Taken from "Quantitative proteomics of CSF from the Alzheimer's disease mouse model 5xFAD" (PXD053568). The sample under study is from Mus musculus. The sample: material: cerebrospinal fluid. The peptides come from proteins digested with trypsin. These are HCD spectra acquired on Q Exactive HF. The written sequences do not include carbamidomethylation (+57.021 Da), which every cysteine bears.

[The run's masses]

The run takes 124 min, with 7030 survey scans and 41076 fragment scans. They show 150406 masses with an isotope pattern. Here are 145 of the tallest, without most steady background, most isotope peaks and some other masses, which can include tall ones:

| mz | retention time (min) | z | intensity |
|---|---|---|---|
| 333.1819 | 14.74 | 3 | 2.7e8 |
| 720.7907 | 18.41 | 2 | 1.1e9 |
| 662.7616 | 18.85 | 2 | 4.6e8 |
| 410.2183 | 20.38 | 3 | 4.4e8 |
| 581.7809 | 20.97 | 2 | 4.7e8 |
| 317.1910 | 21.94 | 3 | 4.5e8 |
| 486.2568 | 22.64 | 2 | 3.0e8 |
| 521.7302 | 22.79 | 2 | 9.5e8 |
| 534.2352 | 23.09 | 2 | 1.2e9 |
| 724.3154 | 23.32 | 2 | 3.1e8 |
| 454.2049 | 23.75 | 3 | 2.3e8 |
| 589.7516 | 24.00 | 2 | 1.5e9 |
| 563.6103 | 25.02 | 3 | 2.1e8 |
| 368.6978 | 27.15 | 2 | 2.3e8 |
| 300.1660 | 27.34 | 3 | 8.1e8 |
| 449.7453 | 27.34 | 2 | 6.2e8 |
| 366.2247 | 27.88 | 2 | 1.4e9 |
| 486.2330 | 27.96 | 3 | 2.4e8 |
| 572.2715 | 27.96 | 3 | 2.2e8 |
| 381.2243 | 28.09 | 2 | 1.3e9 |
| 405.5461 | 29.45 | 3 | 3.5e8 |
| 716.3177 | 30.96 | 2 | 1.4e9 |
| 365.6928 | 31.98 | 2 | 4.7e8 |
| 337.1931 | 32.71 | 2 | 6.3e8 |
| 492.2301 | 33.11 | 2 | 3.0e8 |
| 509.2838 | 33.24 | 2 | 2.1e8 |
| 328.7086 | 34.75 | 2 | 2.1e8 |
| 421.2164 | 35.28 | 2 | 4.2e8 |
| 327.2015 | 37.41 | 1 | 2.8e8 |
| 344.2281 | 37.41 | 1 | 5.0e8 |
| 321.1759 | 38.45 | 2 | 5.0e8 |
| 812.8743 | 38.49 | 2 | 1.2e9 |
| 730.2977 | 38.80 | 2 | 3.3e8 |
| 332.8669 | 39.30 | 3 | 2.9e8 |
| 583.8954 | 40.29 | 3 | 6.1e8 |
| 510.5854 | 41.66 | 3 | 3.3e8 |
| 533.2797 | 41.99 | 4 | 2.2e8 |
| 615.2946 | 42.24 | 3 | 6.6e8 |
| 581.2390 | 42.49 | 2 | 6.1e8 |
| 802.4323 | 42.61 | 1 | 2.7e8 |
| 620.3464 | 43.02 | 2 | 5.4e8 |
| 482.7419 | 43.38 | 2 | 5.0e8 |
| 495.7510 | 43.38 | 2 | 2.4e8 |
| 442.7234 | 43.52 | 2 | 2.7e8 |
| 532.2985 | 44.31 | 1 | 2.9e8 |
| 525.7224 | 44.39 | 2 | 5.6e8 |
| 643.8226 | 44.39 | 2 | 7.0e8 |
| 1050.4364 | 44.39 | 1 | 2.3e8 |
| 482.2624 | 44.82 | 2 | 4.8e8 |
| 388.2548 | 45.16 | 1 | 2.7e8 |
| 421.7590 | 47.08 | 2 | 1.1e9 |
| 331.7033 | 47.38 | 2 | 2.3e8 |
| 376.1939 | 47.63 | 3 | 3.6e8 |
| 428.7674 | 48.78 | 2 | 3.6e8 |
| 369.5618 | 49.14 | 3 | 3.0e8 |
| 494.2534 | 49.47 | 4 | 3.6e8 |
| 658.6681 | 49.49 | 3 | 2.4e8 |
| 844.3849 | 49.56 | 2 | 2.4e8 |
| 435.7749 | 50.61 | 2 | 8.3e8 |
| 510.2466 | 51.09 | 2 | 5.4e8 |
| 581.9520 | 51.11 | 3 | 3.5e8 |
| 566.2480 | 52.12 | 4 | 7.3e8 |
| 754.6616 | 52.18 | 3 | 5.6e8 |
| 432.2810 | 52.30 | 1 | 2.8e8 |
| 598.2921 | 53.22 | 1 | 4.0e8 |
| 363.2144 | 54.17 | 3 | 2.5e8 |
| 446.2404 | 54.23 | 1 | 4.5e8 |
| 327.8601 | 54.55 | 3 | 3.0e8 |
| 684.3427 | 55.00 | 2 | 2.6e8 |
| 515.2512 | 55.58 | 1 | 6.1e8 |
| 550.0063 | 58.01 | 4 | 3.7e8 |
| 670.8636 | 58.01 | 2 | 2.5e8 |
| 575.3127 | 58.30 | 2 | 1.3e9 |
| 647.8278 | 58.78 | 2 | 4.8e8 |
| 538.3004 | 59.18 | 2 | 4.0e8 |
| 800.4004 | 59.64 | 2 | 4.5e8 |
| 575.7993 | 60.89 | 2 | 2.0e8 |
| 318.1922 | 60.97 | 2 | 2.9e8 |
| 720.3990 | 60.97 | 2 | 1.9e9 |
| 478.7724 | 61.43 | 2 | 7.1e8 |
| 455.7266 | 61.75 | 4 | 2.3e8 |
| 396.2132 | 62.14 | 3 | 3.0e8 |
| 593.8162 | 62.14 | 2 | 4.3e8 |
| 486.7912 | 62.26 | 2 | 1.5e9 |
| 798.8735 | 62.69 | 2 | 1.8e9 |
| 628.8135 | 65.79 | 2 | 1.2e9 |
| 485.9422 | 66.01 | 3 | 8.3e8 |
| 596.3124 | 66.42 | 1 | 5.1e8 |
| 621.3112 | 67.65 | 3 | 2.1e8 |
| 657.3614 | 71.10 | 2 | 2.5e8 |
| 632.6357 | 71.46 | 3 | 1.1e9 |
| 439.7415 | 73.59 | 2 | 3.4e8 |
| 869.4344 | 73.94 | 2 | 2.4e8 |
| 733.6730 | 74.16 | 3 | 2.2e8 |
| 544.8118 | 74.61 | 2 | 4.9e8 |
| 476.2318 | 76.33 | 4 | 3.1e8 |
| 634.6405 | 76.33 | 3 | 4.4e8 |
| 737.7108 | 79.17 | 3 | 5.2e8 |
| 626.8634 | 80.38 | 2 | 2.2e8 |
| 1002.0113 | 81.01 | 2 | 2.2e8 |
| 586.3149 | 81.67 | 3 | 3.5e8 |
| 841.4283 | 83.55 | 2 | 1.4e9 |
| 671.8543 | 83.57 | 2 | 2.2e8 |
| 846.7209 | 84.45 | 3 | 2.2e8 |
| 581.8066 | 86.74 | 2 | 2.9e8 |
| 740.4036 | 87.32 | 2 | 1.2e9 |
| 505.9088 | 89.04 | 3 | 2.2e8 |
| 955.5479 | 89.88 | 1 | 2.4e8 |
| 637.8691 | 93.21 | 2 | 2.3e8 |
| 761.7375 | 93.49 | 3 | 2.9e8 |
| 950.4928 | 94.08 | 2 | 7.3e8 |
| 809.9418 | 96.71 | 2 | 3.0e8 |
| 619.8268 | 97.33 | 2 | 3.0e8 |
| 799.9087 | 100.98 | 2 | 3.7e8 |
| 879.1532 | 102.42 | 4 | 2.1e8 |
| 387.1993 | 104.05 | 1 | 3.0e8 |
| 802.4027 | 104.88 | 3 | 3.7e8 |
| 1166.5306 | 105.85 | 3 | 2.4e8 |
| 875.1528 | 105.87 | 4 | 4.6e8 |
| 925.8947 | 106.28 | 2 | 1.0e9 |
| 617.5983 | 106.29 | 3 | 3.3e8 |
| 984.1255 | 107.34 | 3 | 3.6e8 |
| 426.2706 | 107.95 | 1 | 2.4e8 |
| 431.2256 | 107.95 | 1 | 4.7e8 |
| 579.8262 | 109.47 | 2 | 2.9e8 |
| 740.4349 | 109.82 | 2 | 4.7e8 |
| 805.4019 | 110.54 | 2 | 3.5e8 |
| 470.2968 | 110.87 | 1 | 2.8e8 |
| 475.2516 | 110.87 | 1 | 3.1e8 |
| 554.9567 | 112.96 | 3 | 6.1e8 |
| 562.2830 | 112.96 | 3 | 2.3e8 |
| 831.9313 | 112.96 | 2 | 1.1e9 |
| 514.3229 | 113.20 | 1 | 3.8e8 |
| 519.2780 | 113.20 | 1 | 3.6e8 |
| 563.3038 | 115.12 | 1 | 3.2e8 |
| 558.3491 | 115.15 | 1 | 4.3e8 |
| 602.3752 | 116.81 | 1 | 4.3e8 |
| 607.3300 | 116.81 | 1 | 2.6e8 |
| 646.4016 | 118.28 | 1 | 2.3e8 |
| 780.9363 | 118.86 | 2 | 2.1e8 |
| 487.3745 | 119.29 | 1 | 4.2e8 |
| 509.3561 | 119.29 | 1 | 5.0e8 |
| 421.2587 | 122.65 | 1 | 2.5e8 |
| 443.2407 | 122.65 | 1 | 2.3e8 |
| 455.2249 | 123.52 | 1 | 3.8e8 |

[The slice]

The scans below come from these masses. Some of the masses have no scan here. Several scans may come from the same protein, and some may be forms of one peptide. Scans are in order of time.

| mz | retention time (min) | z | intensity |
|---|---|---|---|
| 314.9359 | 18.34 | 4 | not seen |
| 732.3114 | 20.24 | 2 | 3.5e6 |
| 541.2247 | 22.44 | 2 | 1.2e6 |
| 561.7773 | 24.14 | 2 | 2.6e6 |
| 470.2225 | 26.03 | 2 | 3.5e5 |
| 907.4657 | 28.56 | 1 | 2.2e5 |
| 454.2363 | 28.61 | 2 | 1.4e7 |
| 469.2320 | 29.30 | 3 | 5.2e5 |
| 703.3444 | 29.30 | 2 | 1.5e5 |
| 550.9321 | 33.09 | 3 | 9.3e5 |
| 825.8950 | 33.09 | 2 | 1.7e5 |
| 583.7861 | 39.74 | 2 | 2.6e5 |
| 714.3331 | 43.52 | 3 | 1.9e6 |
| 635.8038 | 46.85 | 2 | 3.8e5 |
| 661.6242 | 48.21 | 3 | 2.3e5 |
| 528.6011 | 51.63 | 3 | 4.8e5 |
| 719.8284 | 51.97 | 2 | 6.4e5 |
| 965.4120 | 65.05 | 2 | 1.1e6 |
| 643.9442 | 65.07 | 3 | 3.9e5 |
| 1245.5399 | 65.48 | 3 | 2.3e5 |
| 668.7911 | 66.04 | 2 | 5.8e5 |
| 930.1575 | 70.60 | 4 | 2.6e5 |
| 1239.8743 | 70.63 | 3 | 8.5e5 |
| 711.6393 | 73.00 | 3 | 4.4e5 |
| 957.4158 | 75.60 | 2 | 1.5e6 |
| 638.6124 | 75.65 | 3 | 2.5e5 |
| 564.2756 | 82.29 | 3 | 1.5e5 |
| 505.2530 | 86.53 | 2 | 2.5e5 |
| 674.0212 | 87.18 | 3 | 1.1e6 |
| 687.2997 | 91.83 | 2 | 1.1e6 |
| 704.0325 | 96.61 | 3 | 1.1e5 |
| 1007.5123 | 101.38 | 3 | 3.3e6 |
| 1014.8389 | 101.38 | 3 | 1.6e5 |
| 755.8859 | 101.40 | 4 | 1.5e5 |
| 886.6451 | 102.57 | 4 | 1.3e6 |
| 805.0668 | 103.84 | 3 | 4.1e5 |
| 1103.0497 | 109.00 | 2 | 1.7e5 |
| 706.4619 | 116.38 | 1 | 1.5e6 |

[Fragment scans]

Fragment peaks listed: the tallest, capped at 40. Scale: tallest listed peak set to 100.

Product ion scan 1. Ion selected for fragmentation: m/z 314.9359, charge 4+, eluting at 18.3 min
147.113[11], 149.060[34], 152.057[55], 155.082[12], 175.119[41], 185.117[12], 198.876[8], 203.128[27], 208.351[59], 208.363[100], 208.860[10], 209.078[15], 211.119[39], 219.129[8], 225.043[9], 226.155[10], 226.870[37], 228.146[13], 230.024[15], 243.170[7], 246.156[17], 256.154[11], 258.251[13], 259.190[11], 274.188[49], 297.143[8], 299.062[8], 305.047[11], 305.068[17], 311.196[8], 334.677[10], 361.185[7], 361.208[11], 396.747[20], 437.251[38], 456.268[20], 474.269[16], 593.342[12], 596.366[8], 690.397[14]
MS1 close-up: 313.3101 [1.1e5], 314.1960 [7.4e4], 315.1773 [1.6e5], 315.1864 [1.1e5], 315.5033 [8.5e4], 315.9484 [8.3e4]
Matched peaks: 175.119 [y1], 274.188 [y2], 437.251 [y3], 219.129 [y3++], 593.342 [y5], 690.397 [y6], 228.146 [b2], 361.208 [b7++], 211.119 [b2-NH3]
Ranking:
  ARPNKPGVYVR: 0.99
Protein: Plasminogen (Plg, P20918)

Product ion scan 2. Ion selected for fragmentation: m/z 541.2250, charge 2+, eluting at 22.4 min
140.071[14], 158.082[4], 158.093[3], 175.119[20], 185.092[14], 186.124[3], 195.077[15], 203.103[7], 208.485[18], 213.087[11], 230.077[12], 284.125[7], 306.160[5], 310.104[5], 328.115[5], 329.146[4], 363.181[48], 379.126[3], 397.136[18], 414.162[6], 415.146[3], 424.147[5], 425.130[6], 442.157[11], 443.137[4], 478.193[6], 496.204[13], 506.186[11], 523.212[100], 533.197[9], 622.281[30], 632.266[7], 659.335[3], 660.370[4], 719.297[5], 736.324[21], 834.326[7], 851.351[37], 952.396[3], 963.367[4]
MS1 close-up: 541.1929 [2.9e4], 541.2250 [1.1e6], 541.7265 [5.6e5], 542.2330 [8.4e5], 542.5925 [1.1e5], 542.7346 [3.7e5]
Matched peaks: 175.119 [y1], 306.160 [y2], 363.181 [y3], 523.212 [y4], 622.281 [y5], 736.324 [y6], 851.351 [y7], 952.396 [y8], 158.093 [y1-NH3], 506.186 [y4-NH3], 719.297 [y6-NH3], 834.326 [y7-NH3], 213.087 [b2-H2O], 328.115 [b3-H2O], 442.157 [b4-H2O], 443.137 [b4-NH3], 203.103 [a2], 230.077 [DN internal], 329.146 [DNV internal]
Ranking:
  ETDNVCGMR: 0.99
Protein: Tumor necrosis factor receptor superfamily member 21 (Tnfrsf21, Q9EPU5)

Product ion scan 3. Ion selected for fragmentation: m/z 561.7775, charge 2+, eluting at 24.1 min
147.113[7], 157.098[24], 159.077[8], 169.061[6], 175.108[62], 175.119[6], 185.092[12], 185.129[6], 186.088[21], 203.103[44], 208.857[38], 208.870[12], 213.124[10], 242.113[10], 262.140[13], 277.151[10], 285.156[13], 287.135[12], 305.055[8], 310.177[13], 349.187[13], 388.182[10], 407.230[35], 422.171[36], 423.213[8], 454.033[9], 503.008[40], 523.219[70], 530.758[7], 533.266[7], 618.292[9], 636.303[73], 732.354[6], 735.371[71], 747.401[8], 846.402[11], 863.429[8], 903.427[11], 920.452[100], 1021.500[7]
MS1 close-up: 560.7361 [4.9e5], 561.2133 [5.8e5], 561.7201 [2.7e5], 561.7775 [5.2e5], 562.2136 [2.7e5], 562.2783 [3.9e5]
Matched peaks: 147.113 [y1], 262.140 [y2], 422.171 [y3], 523.219 [y4], 636.303 [y5], 735.371 [y6], 863.429 [y7], 920.452 [y8], 1021.500 [y9], 203.103 [b2], 388.182 [b4], 618.292 [y5-H2O], 846.402 [y7-NH3], 423.213 [y7-H2O++], 903.427 [y8-NH3], 185.092 [b2-H2O], 242.113 [b3-H2O], 175.108 [a2], 159.077 [TG internal], 186.088 [GQ internal], 285.156 [GQV internal], 287.135 [TGQ internal]
Ranking:
  TTGQVLTCDK: 0.99
Protein: Tumor necrosis factor receptor superfamily member 21 (Tnfrsf21, Q9EPU5)

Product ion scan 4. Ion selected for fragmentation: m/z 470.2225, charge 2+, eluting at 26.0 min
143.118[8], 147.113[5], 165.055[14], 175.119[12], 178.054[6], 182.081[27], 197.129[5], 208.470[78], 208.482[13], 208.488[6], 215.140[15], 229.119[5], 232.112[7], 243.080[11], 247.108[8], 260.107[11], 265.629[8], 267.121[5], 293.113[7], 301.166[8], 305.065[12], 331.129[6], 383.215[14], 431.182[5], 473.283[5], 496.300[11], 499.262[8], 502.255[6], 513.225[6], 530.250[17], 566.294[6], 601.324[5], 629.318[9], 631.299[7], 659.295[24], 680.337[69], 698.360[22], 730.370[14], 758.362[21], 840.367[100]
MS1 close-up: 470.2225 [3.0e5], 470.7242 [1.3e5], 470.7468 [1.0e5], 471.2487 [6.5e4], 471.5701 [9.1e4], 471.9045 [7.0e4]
Matched peaks: 182.081 [y1], 566.294 [y4], 680.337 [y5], 840.367 [y6], 260.107 [b2], 530.250 [b4], 265.629 [b4++], 629.318 [b5], 758.362 [b6], 293.113 [y2-H2O], 513.225 [b4-NH3], 232.112 [a2], 502.255 [a4], 601.324 [a5], 730.370 [a6], 229.119 [VE internal], 431.182 [CNR internal], 499.262 [NRVE internal]
Ranking:
  VCNRVEY: 0.99
Protein: Plasminogen (Plg, P20918)

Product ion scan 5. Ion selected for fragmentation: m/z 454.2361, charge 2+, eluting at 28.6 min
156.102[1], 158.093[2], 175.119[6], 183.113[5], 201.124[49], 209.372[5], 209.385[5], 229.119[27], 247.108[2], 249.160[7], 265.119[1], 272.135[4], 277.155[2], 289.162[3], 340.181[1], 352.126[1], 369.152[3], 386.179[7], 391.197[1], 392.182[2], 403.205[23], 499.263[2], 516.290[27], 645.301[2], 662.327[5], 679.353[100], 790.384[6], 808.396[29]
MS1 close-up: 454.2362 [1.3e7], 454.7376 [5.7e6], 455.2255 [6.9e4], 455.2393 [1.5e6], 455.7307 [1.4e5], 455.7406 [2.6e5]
Matched peaks: 175.119 [y1], 289.162 [y2], 403.205 [y3], 516.290 [y4], 679.353 [y5], 340.181 [y5++], 808.396 [y6], 229.119 [b2], 392.182 [b3], 158.093 [y1-NH3], 272.135 [y2-NH3], 386.179 [y3-NH3], 499.263 [y4-NH3], 662.327 [y5-NH3], 790.384 [y6-H2O], 201.124 [a2], 249.160 [YL-CO internal], 277.155 [YL internal], 391.197 [YLN internal]
Ranking:
  VEYLNNR: 0.99
Protein: Plasminogen (Plg, P20918)

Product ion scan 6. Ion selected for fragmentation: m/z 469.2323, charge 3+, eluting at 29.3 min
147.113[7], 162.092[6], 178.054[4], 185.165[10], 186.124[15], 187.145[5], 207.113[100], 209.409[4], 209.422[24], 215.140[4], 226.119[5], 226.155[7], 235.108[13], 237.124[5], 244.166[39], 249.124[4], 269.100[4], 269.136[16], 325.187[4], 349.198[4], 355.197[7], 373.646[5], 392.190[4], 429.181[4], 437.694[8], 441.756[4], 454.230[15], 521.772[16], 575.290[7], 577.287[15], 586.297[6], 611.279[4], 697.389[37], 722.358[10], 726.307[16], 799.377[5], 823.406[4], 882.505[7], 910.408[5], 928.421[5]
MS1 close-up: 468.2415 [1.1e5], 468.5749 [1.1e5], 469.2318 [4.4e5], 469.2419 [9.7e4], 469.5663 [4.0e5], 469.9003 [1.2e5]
Matched peaks: 147.113 [y1], 244.166 [y2], 697.389 [y6], 349.198 [y6++], 882.505 [y8], 441.756 [y8++], 521.772 [y9++], 586.297 [y10++], 235.108 [b2], 226.155 [y2-H2O], 355.197 [y3-H2O], 577.287 [y10-H2O++], 207.113 [a2], 186.124 [GK internal], 226.119 [PQ internal], 325.187 [PQV internal], 454.230 [PQVE internal]
Ranking:
  SFECGKPQVEPK: 0.99
Protein: Plasminogen (Plg, P20918)

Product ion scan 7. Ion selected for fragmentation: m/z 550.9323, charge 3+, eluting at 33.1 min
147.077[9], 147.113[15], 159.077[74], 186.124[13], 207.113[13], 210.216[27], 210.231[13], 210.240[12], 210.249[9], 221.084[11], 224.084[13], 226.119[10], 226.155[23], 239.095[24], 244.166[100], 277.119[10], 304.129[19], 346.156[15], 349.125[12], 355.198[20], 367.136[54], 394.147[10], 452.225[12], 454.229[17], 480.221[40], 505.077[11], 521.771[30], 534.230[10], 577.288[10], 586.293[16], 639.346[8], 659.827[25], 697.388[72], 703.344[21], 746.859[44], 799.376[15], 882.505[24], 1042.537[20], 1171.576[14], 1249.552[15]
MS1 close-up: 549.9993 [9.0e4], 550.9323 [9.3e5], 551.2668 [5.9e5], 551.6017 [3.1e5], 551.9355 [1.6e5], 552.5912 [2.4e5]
Relative to scan 6, this peptide measures about 245.10 Da heavier. Recurring here: that scan's y1, y2, y6, y8, y9++ and y10++.
Matched peaks: 147.113 [y1], 244.166 [y2], 697.388 [y6], 882.505 [y8], 1042.537 [y9], 521.771 [y9++], 1171.576 [y10], 586.293 [y10++], 659.827 [y11++], 703.344 [y12++], 746.859 [y13++], 159.077 [b2], 226.155 [y2-H2O], 355.198 [y3-H2O], 577.288 [y10-H2O++], 186.124 [GK internal], 226.119 [PQ internal], 277.119 [FE internal], 346.156 [CGK internal], 454.229 [PQVE internal]
Ranking:
  SASSFECGKPQVEPK: 0.99
Protein: Plasminogen (Plg, P20918)

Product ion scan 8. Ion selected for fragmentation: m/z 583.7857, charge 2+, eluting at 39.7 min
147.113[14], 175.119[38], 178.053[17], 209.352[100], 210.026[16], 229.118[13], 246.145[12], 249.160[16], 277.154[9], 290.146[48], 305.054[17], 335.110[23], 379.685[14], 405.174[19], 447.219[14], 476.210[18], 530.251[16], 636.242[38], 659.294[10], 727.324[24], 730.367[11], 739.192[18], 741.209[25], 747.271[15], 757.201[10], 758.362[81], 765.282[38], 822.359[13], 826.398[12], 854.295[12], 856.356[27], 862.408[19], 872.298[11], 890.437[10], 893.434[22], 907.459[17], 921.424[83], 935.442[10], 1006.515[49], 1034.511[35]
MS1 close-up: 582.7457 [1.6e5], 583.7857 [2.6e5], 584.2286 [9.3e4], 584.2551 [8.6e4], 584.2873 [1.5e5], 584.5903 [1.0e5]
Relative to scan 4, the neutral mass is about 227.13 Da heavier. The peaks in common include that scan's b4 and b6. Moved by the same mass: scan 4's y5 to 907.459 (y7 here).
Matched peaks: 246.145 [y2], 907.459 [y7], 530.251 [b4], 758.362 [b6], 379.685 [b6++], 921.424 [b7], 1034.511 [b8], 229.118 [y2-NH3], 890.437 [y7-NH3], 730.367 [a6], 893.434 [a7], 1006.515 [a8]
Ranking:
  VCNRVEYLN: 0.99
Protein: Plasminogen (Plg, P20918)

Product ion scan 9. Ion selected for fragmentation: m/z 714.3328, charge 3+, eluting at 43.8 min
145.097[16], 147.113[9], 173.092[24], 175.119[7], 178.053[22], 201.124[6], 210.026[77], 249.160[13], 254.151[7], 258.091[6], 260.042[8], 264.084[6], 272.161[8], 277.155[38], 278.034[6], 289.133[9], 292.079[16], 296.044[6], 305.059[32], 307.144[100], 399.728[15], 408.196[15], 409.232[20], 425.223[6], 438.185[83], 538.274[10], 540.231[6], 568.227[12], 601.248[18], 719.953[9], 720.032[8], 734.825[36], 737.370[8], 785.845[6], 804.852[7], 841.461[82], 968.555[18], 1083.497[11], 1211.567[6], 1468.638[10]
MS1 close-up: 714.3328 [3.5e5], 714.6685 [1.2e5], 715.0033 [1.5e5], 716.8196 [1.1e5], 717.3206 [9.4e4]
Matched peaks: 175.119 [y1], 409.232 [y3], 538.274 [y4], 737.370 [y6], 1083.497 [y9], 1211.567 [y10], 1468.638 [y12], 734.825 [y12++], 173.092 [b2], 272.161 [b3], 804.852 [y14-H2O++], 254.151 [b3-H2O], 145.097 [a2]
Ranking:
  TAVTAAGTPCQGW(diox)AAQEPHR: 0.40
  another sequence or form: 0.60
Protein: Plasminogen (Plg, P20918), if the peptide is right

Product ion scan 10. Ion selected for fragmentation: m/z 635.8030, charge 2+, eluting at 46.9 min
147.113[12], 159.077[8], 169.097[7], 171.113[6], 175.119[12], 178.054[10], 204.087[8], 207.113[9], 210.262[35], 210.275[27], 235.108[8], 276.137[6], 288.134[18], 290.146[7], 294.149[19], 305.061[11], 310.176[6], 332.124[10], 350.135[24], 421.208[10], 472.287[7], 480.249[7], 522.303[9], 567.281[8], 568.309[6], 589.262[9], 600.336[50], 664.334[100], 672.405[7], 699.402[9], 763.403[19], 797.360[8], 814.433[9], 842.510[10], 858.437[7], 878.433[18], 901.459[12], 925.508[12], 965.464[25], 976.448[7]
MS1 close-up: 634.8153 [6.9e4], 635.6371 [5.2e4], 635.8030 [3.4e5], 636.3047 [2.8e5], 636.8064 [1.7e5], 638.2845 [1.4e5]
Matched peaks: 147.113 [y1], 294.149 [y2], 480.249 [y4], 567.281 [y5], 664.334 [y6], 763.403 [y7], 878.433 [y8], 965.464 [y9], 159.077 [b2], 276.137 [y2-H2O], 600.336 [y6-CH4SO], 699.402 [y7-CH4SO], 814.433 [y8-CH4SO], 901.459 [y9-CH4SO], 288.134 [b3-H2O], 589.262 [b6-H2O], 207.113 [FS-CO internal], 235.108 [FS internal], 332.124 [FSD-H2O internal], 350.135 [FSD internal]
Ranking:
  GTFSDVPSSVM(ox)K: 0.99
Protein: Tumor necrosis factor receptor superfamily member 21 (Tnfrsf21, Q9EPU5)

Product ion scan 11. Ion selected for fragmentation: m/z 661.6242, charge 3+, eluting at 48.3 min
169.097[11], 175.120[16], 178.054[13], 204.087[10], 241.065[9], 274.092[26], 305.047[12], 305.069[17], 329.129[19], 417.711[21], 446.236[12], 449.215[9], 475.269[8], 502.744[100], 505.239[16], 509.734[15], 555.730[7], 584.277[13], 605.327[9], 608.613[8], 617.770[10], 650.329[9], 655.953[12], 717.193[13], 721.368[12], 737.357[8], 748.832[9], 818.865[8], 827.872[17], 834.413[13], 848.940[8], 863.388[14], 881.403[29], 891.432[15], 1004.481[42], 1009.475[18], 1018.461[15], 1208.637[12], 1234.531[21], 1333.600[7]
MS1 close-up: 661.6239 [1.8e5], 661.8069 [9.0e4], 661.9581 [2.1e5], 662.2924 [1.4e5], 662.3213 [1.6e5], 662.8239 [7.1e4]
Matched peaks: 175.120 [y1], 721.368 [y6], 881.403 [y7], 1018.461 [y8], 509.734 [y8++], 1234.531 [y10], 617.770 [y10++], 1333.600 [y11], 748.832 [y12++], 827.872 [y14++], 863.388 [y15++], 329.129 [b3], 818.865 [y14-H2O++], 655.953 [precursor-NH3+++]
Ranking:
  CPAGTYVSEHCTNMSLR: 0.99
Protein: Tumor necrosis factor receptor superfamily member 21 (Tnfrsf21, Q9EPU5)

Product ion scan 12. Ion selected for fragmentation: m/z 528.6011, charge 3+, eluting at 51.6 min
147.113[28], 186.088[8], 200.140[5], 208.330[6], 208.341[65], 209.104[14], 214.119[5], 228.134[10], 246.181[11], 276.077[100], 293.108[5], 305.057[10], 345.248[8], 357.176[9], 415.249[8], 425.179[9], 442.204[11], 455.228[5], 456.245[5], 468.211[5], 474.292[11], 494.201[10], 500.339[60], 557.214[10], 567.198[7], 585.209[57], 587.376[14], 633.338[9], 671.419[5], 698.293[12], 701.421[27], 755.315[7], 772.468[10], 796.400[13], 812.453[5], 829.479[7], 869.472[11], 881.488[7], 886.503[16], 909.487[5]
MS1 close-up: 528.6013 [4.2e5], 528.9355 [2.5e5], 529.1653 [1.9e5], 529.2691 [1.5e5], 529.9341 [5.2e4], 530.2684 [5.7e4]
Matched peaks: 147.113 [y1], 246.181 [y2], 345.248 [y3], 474.292 [y4], 587.376 [y5], 701.421 [y6], 829.479 [y7], 886.503 [y8], 209.104 [b2], 425.179 [b4], 585.209 [b5], 293.108 [b5++], 698.293 [b6], 755.315 [b7], 812.453 [y7-NH3], 869.472 [y8-NH3], 567.198 [b5-H2O], 557.214 [a5], 186.088 [GQ internal], 200.140 [NL-CO internal], 228.134 [NL internal], 357.176 [NLE internal], 456.245 [NLEV internal]
Ranking:
  AHTDCLGQNLEVVK: 0.99
Protein: Tumor necrosis factor receptor superfamily member 21 (Tnfrsf21, Q9EPU5)

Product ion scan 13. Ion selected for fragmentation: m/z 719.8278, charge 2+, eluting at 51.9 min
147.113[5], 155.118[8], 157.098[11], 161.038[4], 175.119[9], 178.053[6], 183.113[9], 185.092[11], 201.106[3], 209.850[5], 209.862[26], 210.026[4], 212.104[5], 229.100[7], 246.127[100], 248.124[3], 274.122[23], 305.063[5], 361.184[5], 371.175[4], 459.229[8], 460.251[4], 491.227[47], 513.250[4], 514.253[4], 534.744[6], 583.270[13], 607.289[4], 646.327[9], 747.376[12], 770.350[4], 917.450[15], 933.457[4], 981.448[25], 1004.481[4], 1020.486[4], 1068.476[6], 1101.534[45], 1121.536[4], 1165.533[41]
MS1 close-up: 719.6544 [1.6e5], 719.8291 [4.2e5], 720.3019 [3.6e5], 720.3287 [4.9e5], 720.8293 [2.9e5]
Matched peaks: 175.119 [y1], 361.184 [y3], 460.251 [y4], 607.289 [y5], 770.350 [y6], 981.448 [y8], 491.227 [y8++], 1068.476 [y9], 534.744 [y9++], 1165.533 [y10], 583.270 [y10++], 274.122 [b2], 371.175 [b3], 917.450 [y8-CH4SO], 459.229 [y8-CH4SO++], 1004.481 [y9-CH4SO], 1101.534 [y10-CH4SO], 246.127 [a2], 157.098 [PS-CO internal], 185.092 [PS internal], 212.104 [PN internal]
Ranking:
  CLPSPNYM(ox)VADR: 0.99
Protein: Plasminogen (Plg, P20918)

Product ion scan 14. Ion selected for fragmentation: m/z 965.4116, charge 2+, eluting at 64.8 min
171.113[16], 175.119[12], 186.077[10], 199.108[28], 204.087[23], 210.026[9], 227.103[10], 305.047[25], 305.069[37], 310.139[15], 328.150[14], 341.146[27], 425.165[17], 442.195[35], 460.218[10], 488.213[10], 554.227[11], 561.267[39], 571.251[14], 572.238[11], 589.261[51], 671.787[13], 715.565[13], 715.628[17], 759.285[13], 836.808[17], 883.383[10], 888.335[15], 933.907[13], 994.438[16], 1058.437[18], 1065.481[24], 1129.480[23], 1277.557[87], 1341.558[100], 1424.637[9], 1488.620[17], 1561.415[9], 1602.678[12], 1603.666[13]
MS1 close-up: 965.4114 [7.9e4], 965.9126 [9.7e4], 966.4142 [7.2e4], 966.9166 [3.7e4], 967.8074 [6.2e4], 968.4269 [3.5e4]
Matched peaks: 175.119 [y1], 759.285 [y5], 888.335 [y6], 1058.437 [y8], 1129.480 [y9], 1341.558 [y11], 1488.620 [y12], 1602.678 [y13], 199.108 [b2], 328.150 [b3], 442.195 [b4], 589.261 [b5], 994.438 [y8-CH4SO], 1065.481 [y9-CH4SO], 1277.557 [y11-CH4SO], 310.139 [b3-H2O], 425.165 [b4-NH3], 571.251 [b5-H2O], 572.238 [b5-NH3], 171.113 [a2], 561.267 [a5], 227.103 [PE internal], 341.146 [PEN internal], 488.213 [PENF internal]
Ranking:
  TPENFPDAGLEM(ox)NYCR: 0.99
Protein: Plasminogen (Plg, P20918)

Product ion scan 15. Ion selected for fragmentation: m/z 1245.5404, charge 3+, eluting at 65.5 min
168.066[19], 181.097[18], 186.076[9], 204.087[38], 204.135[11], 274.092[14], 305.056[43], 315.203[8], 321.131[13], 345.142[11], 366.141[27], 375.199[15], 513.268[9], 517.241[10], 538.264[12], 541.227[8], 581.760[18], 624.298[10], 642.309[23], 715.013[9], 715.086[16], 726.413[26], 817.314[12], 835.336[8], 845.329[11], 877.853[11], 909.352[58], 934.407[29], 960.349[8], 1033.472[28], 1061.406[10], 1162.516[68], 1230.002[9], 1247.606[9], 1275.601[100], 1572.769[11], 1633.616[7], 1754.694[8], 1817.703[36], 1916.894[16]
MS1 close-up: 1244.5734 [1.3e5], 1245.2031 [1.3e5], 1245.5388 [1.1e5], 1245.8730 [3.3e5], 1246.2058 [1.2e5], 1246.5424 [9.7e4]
Matched peaks: 204.135 [y2], 375.199 [y4], 538.264 [y5], 845.329 [y7], 960.349 [y8], 1061.406 [y9], 1633.616 [y15], 817.314 [y15++], 1817.703 [y17], 909.352 [y17++], 1230.002 [y23++], 835.336 [b8], 934.407 [b9], 1033.472 [b10], 517.241 [b10++], 1162.516 [b11], 581.760 [b11++], 1275.601 [b12], 1572.769 [b15], 1916.894 [b18], 366.141 [b7-NH3++], 1247.606 [a12], 345.142 [SQE internal], 513.268 [PTVSQ internal], 541.227 [PSGPSD internal], 642.309 [PTVSQE internal]
Ranking:
  RCSETGGSVVELPTVSQEPSGPSDSETDCM(ox)YGNGK at M+1: 0.90
Protein: Plasminogen (Plg, P20918)

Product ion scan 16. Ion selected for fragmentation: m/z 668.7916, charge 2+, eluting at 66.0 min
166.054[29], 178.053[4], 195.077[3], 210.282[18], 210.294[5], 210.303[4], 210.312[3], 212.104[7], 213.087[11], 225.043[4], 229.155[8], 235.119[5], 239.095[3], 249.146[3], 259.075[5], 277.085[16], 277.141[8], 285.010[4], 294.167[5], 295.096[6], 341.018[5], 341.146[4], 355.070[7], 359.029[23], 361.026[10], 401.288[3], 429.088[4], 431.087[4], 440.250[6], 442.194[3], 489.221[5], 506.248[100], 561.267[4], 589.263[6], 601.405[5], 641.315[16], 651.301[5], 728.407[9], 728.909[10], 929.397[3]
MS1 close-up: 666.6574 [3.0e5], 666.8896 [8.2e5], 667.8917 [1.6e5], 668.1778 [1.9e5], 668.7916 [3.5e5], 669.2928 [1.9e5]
Relative to scan 14, the neutral mass is about 593.24 Da lighter. Shared peaks include scan 14's b4 and b5. Shifted by that mass: that scan's y6 to 295.096 (y2 here).
Matched peaks: 166.054 [y1], 295.096 [y2], 442.194 [b4], 589.263 [b5], 929.397 [b9], 277.085 [y2-H2O], 561.267 [a5]
Ranking:
  TPENFPDAGLEM(ox): 0.90
Protein: Plasminogen (Plg, P20918)

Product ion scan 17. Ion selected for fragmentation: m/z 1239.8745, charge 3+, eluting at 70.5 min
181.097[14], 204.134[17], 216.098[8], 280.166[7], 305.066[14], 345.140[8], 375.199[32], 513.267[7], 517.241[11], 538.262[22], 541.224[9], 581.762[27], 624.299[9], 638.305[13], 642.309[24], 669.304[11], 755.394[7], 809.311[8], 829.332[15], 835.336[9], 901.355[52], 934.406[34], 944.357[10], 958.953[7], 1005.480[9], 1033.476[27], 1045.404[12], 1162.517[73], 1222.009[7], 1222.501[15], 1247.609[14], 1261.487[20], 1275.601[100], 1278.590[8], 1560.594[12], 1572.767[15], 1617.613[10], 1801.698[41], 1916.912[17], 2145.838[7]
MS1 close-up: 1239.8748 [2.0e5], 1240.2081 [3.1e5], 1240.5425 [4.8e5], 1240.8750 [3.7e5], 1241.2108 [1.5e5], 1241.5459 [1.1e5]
Matched peaks: 204.134 [y2], 375.199 [y4], 538.262 [y5], 669.304 [y6], 829.332 [y7], 944.357 [y8], 1045.404 [y9], 1261.487 [y11], 1560.594 [y14], 1617.613 [y15], 809.311 [y15++], 1801.698 [y17], 901.355 [y17++], 2145.838 [y20], 1222.009 [y23++], 835.336 [b8], 934.406 [b9], 1033.476 [b10], 517.241 [b10++], 1162.517 [b11], 581.762 [b11++], 1275.601 [b12], 638.305 [b12++], 1572.767 [b15], 1916.912 [b18], 958.953 [b18++], 1005.480 [a10], 1247.609 [a12], 216.098 [SQ internal], 345.140 [SQE internal], 513.267 [PTVSQ internal], 541.224 [PSGPSD internal], 642.309 [PTVSQE internal], 1222.501 [y23++ M+1]
Ranking:
  RCSETGGSVVELPTVSQEPSGPSDSETDCMYGNGK: 0.99
Protein: Plasminogen (Plg, P20918)

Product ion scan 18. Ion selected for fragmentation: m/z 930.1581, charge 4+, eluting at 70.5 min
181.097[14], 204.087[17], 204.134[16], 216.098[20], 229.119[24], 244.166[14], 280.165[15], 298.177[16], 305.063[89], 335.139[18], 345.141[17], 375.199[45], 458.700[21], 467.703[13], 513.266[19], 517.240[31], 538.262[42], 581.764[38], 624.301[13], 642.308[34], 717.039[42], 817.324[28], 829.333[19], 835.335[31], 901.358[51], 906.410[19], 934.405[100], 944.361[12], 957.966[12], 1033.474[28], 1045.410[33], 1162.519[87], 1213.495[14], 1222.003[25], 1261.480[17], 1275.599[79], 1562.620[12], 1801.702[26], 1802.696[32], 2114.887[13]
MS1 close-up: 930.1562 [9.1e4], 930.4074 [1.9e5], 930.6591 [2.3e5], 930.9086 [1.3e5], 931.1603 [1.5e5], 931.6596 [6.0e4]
The same neutral mass as scan 17, in a different charge state and at about the same time. Recurring here: scan 17's y5, y7, y8, y9, y11, y17, y17++ and y23++.
Matched peaks: 204.134 [y2], 375.199 [y4], 538.262 [y5], 829.333 [y7], 944.361 [y8], 1045.410 [y9], 1261.480 [y11], 1801.702 [y17], 901.358 [y17++], 1222.003 [y23++], 835.335 [b8], 934.405 [b9], 467.703 [b9++], 1033.474 [b10], 517.240 [b10++], 1162.519 [b11], 581.764 [b11++], 1275.599 [b12], 1213.495 [y23-NH3++], 817.324 [b8-H2O], 458.700 [b9-H2O++], 906.410 [a9], 216.098 [SQ internal], 229.119 [VE internal], 280.165 [PTV-H2O internal], 298.177 [PTV internal], 345.141 [SQE internal], 513.266 [PTVSQ internal], 642.308 [PTVSQE internal], 1802.696 [y17 M+1]
Ranking:
  RCSETGGSVVELPTVSQEPSGPSDSETDCMYGNGK: 0.90
Protein: Plasminogen (Plg, P20918)

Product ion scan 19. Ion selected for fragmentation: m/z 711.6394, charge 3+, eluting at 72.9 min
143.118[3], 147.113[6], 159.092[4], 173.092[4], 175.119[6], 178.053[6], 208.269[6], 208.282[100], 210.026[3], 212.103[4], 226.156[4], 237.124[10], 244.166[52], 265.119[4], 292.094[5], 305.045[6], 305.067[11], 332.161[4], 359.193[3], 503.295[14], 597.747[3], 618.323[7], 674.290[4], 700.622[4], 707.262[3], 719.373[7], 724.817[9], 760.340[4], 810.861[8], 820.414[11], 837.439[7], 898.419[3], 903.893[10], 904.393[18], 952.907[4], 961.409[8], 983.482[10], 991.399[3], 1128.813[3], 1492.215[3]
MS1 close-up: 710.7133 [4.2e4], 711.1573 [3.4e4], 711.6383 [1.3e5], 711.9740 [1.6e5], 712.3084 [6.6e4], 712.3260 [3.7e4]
Matched peaks: no assignments
Ranking: no confident match

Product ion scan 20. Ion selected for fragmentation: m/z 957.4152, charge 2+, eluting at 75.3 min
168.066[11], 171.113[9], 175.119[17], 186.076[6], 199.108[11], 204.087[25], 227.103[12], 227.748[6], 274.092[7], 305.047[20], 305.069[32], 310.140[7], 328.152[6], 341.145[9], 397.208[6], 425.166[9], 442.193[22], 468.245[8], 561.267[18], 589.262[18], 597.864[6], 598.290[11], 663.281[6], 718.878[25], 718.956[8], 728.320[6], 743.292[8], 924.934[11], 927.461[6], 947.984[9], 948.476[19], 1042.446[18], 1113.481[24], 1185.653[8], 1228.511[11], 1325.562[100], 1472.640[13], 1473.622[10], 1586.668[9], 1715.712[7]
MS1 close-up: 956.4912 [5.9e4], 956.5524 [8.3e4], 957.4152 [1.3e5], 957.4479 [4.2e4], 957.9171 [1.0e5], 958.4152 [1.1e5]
Against scan 14, this peptide measures about 15.99 Da lighter. Recurring here: scan 14's b2, b3, b4, b5 and y1. Moved by the same mass: scan 14's y5 to 743.292, y8 to 1042.446, y9 to 1113.481, y11 to 1325.562, y12 to 1472.640.
Matched peaks: 175.119 [y1], 743.292 [y5], 1042.446 [y8], 1113.481 [y9], 1228.511 [y10], 1325.562 [y11], 663.281 [y11++], 1472.640 [y12], 1586.668 [y13], 1715.712 [y14], 199.108 [b2], 328.152 [b3], 442.193 [b4], 589.262 [b5], 310.140 [b3-H2O], 425.166 [b4-NH3], 171.113 [a2], 561.267 [a5], 227.103 [PE internal], 341.145 [PEN internal]
Ranking:
  TPENFPDAGLEMNYCR: 0.99
Protein: Plasminogen (Plg, P20918)

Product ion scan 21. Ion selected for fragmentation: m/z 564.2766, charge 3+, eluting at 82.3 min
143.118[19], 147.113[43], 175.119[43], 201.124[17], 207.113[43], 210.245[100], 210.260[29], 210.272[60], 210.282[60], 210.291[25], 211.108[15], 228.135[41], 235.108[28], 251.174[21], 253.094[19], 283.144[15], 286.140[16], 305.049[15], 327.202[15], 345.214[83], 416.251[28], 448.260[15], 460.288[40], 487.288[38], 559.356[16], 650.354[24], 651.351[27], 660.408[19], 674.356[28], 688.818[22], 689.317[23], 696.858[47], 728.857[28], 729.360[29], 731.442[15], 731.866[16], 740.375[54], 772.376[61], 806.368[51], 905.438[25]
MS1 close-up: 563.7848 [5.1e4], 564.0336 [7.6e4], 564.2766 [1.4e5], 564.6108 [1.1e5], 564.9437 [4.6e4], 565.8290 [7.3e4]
Matched peaks: 175.119 [y1], 460.288 [y4], 559.356 [y5], 660.408 [y6], 731.442 [y7], 728.857 [y13++], 772.376 [y14++], 235.108 [b2], 696.858 [y13-CH4SO++], 740.375 [y14-CH4SO++], 207.113 [a2], 729.360 [y13++ M+1]
Ranking:
  FSNEEIAM(ox)ATVTALR with a sodium ion in place of a proton (+21.982 Da); the site is not settled: 0.90
Protein: Fructose-bisphosphate aldolase A (Aldoa, P05064)

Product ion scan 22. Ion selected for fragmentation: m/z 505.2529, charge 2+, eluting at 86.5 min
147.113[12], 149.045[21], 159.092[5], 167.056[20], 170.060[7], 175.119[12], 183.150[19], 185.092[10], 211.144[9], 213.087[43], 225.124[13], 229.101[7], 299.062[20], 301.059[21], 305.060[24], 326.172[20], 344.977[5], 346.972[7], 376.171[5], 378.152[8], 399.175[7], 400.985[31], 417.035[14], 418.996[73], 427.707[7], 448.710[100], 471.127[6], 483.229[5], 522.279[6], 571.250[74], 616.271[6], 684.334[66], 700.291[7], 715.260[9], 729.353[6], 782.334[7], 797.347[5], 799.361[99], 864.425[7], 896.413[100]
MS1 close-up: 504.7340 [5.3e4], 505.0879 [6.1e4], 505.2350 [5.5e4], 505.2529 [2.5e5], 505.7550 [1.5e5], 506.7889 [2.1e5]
Matched peaks: 147.113 [y1], 684.334 [y6], 799.361 [y7], 896.413 [y8], 448.710 [y8++], 211.144 [b2], 326.172 [b3], 782.334 [y7-NH3], 183.150 [a2], 185.092 [PD-CO internal], 213.087 [PD internal]
Ranking:
  LPDGDHDLK: 0.95
Protein: Fructose-bisphosphate aldolase A (Aldoa, P05064) (or a close relative)

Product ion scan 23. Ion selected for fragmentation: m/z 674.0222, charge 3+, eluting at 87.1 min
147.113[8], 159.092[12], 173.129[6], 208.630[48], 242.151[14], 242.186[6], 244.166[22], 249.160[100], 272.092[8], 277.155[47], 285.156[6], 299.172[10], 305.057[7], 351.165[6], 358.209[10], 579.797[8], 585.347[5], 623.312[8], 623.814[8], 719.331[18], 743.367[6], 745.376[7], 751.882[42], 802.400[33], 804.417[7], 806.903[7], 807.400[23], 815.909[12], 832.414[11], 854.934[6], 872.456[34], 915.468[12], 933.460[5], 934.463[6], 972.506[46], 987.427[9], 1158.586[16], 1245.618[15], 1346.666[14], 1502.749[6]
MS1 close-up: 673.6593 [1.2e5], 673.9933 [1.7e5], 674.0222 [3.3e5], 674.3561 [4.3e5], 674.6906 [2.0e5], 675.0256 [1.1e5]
Matched peaks: 147.113 [y1], 358.209 [y3], 585.347 [y5], 745.376 [y6], 802.400 [y7], 972.506 [y9], 1158.586 [y10], 579.797 [y10++], 1245.618 [y11], 623.312 [y11++], 1346.666 [y12], 1502.749 [y14], 751.882 [y14++], 815.909 [y15++], 872.456 [y16++], 277.155 [b2], 743.367 [y14-NH3++], 806.903 [y15-H2O++], 807.400 [y15-NH3++], 249.160 [a2], 242.151 [LQ internal], 285.156 [QGV internal], 299.172 [LQG internal], 159.092 [imm(W)], 623.814 [y11++ M+1]
Ranking:
  YILQGVTSWGLGCARPNK: 0.99
Protein: Plasminogen (Plg, P20918)

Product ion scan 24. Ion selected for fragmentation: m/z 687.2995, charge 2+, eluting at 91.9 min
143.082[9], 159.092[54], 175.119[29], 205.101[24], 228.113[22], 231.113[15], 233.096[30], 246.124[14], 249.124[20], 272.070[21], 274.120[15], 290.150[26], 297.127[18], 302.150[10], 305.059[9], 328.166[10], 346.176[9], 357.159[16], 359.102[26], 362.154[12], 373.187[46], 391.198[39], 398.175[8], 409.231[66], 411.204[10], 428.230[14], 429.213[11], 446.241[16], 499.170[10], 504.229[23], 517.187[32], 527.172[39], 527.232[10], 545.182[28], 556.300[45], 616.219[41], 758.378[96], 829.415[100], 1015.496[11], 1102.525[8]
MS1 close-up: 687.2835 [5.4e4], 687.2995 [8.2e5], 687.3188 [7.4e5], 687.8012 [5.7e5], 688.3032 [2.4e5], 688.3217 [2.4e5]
Matched peaks: 175.119 [y1], 409.231 [y3], 556.300 [y4], 758.378 [y6], 829.415 [y7], 1015.496 [y8], 1102.525 [y9], 272.070 [b2], 359.102 [b3], 545.182 [b4], 616.219 [b5], 527.172 [b4-H2O], 517.187 [a4], 143.082 [AA internal], 246.124 [SW-CO internal], 274.120 [SW internal], 159.092 [imm(W)]
Ranking:
  CQ(-nh3)SWAAMFPHR: 0.90
Protein: Plasminogen (Plg, P20918)

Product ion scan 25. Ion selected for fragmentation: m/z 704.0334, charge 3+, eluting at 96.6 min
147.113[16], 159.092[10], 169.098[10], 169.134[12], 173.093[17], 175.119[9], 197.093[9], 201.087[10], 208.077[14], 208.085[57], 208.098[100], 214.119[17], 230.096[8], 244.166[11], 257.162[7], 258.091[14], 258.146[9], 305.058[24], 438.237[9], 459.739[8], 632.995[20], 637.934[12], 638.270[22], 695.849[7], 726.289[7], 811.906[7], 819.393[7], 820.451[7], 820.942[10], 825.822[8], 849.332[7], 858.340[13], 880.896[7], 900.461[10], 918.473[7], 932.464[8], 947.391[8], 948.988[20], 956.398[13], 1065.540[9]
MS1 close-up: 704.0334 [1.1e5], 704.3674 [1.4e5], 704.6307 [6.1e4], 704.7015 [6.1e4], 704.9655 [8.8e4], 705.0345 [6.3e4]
Matched peaks: no assignments
Ranking: not identified

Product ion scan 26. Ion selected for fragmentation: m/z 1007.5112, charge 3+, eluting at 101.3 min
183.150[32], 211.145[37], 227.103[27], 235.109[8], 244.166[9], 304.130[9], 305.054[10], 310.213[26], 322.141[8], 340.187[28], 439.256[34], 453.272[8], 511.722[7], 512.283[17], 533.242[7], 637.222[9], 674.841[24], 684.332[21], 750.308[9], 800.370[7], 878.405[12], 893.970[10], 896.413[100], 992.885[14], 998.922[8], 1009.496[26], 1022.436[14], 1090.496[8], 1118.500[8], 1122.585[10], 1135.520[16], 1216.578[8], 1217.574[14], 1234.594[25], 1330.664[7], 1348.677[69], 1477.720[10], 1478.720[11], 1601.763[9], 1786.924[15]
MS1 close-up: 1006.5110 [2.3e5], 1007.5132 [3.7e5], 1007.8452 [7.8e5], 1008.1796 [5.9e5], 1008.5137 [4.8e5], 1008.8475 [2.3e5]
Matched peaks: 512.283 [y4], 684.332 [y6], 896.413 [y8], 1009.496 [y9], 1122.585 [y10], 1348.677 [y12], 674.841 [y12++], 1477.720 [y13], 1786.924 [y16], 893.970 [y16++], 235.109 [b2], 322.141 [b3], 1022.436 [b9], 1135.520 [b10], 1234.594 [b11], 878.405 [y8-H2O], 1330.664 [y12-H2O], 304.130 [b3-H2O], 1118.500 [b10-NH3], 1216.578 [b11-H2O], 1217.574 [b11-NH3], 183.150 [PI-CO internal], 211.145 [PI internal], 227.103 [EP internal], 310.213 [IVP internal], 340.187 [PEI internal], 439.256 [PIVE internal], 453.272 [PEIL internal], 637.222 [PDGDHD internal], 1478.720 [y13 M+1]
Ranking:
  YASICQQNGIVPIVEPEILPDGDHDLK: 0.90
Protein: Fructose-bisphosphate aldolase A (Aldoa, P05064) (or a close relative)

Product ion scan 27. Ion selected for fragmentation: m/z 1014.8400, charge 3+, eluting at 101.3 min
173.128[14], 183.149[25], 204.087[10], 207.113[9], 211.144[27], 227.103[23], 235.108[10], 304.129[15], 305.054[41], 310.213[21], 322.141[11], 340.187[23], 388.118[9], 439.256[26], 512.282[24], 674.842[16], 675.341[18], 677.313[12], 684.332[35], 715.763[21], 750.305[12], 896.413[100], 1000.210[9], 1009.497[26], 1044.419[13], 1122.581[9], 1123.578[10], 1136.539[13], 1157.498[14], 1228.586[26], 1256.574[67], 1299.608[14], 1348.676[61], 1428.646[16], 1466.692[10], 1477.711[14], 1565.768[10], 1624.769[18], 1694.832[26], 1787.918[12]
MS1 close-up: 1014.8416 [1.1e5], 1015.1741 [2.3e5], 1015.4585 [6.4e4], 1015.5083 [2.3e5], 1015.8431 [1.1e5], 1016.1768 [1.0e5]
Matched peaks: no assignments
Ranking: no reliable match

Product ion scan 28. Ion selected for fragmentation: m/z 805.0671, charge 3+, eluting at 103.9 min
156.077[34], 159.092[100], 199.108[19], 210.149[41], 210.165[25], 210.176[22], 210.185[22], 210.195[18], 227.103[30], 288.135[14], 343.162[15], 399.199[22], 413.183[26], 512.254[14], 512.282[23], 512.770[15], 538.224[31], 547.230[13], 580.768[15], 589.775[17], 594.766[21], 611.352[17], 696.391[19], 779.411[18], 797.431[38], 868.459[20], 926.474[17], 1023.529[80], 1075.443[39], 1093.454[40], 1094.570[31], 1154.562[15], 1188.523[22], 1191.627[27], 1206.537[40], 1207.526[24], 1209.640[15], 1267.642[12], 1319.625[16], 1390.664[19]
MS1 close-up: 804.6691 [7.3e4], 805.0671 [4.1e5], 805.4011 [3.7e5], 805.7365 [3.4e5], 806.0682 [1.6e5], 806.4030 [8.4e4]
Matched peaks: 156.077 [y1], 399.199 [y4], 512.282 [y5], 611.352 [y6], 797.431 [y7], 926.474 [y8], 1023.529 [y9], 1094.570 [y10], 1093.454 [b10], 547.230 [b10++], 1206.537 [b11], 1319.625 [b12], 1390.664 [b13], 288.135 [b3-H2O], 1075.443 [b10-H2O], 538.224 [b10-H2O++], 1188.523 [b11-H2O], 594.766 [b11-H2O++], 199.108 [PE-CO internal], 227.103 [PE internal], 413.183 [PEW internal], 512.254 [PEWV internal], 159.092 [imm(W)]
Ranking:
  FTGQHFCGGTLIAPEWVLTAAH: 0.90
Protein: Plasminogen (Plg, P20918)

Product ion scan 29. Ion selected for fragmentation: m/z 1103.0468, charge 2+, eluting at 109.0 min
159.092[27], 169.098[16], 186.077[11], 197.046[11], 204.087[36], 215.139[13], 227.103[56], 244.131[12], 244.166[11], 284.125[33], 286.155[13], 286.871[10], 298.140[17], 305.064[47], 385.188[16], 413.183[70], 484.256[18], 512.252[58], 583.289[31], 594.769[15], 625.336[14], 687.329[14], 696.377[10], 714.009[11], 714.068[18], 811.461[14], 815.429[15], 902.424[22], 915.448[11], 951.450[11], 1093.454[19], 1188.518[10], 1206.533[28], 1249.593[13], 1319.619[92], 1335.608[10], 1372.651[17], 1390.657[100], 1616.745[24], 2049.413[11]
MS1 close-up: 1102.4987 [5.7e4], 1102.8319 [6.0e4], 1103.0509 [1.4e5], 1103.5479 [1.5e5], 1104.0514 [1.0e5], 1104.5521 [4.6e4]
Relative to scan 28, the neutral mass is about 208.10 Da lighter. Shared peaks include that scan's b10, b11, b12 and b13. Shifted by that mass: scan 28's y9 to 815.429 (y7 here).
Matched peaks: 815.429 [y7], 1093.454 [b10], 1206.533 [b11], 1319.619 [b12], 1390.657 [b13], 1616.745 [b15], 951.450 [b17++], 1188.518 [b11-H2O], 594.769 [b11-H2O++], 1372.651 [b13-H2O], 298.140 [APE internal], 413.183 [PEW internal], 512.252 [PEWV internal], 625.336 [PEWVL internal], 159.092 [imm(W)]
Ranking:
  FTGQHFCGGTLIAPEWVLTA: 0.90
Protein: Plasminogen (Plg, P20918)

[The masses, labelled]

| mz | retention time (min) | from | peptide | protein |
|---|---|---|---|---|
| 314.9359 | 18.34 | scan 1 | ARPNKPGVYVR | Plg |
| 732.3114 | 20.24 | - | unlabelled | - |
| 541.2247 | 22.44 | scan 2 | ETDNVCGMR | Tnfrsf21 |
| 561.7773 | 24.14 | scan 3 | TTGQVLTCDK | Tnfrsf21 |
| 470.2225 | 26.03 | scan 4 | VCNRVEY | Plg |
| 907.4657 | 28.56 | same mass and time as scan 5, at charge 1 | VEYLNNR | Plg |
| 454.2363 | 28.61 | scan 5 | VEYLNNR | Plg |
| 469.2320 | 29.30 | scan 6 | SFECGKPQVEPK | Plg |
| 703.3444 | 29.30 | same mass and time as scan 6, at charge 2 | SFECGKPQVEPK | Plg |
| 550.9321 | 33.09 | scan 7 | SASSFECGKPQVEPK | Plg |
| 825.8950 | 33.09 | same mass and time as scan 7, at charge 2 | SASSFECGKPQVEPK | Plg |
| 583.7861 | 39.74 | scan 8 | VCNRVEYLN | Plg |
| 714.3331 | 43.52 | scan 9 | TAVTAAGTPCQGW(diox)AAQEPHR (only a guess) | Plg, if the peptide is right |
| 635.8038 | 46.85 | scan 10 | GTFSDVPSSVM(ox)K | Tnfrsf21 |
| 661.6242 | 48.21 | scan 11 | CPAGTYVSEHCTNMSLR | Tnfrsf21 |
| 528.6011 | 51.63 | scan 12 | AHTDCLGQNLEVVK | Tnfrsf21 |
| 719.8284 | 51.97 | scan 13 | CLPSPNYM(ox)VADR | Plg |
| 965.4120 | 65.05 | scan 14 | TPENFPDAGLEM(ox)NYCR | Plg |
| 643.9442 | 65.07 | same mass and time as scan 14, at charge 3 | TPENFPDAGLEM(ox)NYCR | Plg |
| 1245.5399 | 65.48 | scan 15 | RCSETGGSVVELPTVSQEPSGPSDSETDCM(ox)YGNGK at M+1 | Plg |
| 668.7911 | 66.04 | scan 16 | TPENFPDAGLEM(ox) | Plg |
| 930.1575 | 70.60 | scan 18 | RCSETGGSVVELPTVSQEPSGPSDSETDCMYGNGK | Plg |
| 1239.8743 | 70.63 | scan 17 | RCSETGGSVVELPTVSQEPSGPSDSETDCMYGNGK | Plg |
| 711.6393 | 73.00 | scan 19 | unlabelled | - |
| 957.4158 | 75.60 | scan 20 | TPENFPDAGLEMNYCR | Plg |
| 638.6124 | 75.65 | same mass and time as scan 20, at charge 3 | TPENFPDAGLEMNYCR | Plg |
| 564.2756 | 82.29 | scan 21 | FSNEEIAM(ox)ATVTALR plus a sodium ion in place of a proton (+21.982 Da), site not determined | Aldoa |
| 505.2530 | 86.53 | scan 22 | LPDGDHDLK | Aldoa (or a close relative) |
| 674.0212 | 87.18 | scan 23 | YILQGVTSWGLGCARPNK | Plg |
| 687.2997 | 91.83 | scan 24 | CQ(-nh3)SWAAMFPHR | Plg |
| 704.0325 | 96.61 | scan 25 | unlabelled | - |
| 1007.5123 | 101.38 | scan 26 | YASICQQNGIVPIVEPEILPDGDHDLK | Aldoa (or a close relative) |
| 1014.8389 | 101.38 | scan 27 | unlabelled | - |
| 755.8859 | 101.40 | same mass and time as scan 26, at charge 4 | YASICQQNGIVPIVEPEILPDGDHDLK | Aldoa (or a close relative) |
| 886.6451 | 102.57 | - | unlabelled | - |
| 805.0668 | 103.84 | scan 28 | FTGQHFCGGTLIAPEWVLTAAH | Plg |
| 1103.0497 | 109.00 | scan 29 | FTGQHFCGGTLIAPEWVLTA | Plg |
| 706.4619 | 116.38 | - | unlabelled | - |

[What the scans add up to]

- Scans 1, 4, 5, 6, 7, 8, 13, 14, 15, 16, 17, 18, 20, 23, 24, 28 and 29: 14 peptides of Plasminogen (Plg, P20918). These scans cover residues 398-408, 412-427, 453-487, 562-576, 603-624, 687-698, 730-740 and 774-797 of its 812 residues. Scan 9 may belong here too.
- Scans 2, 3, 10, 11 and 12: 5 peptides of Tumor necrosis factor receptor superfamily member 21 (Tnfrsf21, Q9EPU5). These scans cover residues 60-86, 174-185, 188-201 and 206-214 of its 655 residues.
- Scans 21, 22 and 26: 3 peptides of Fructose-bisphosphate aldolase A (Aldoa, P05064). These scans cover residues 174-200 and 244-258 of its 364 residues. 2 of the peptides could also come from a close relative.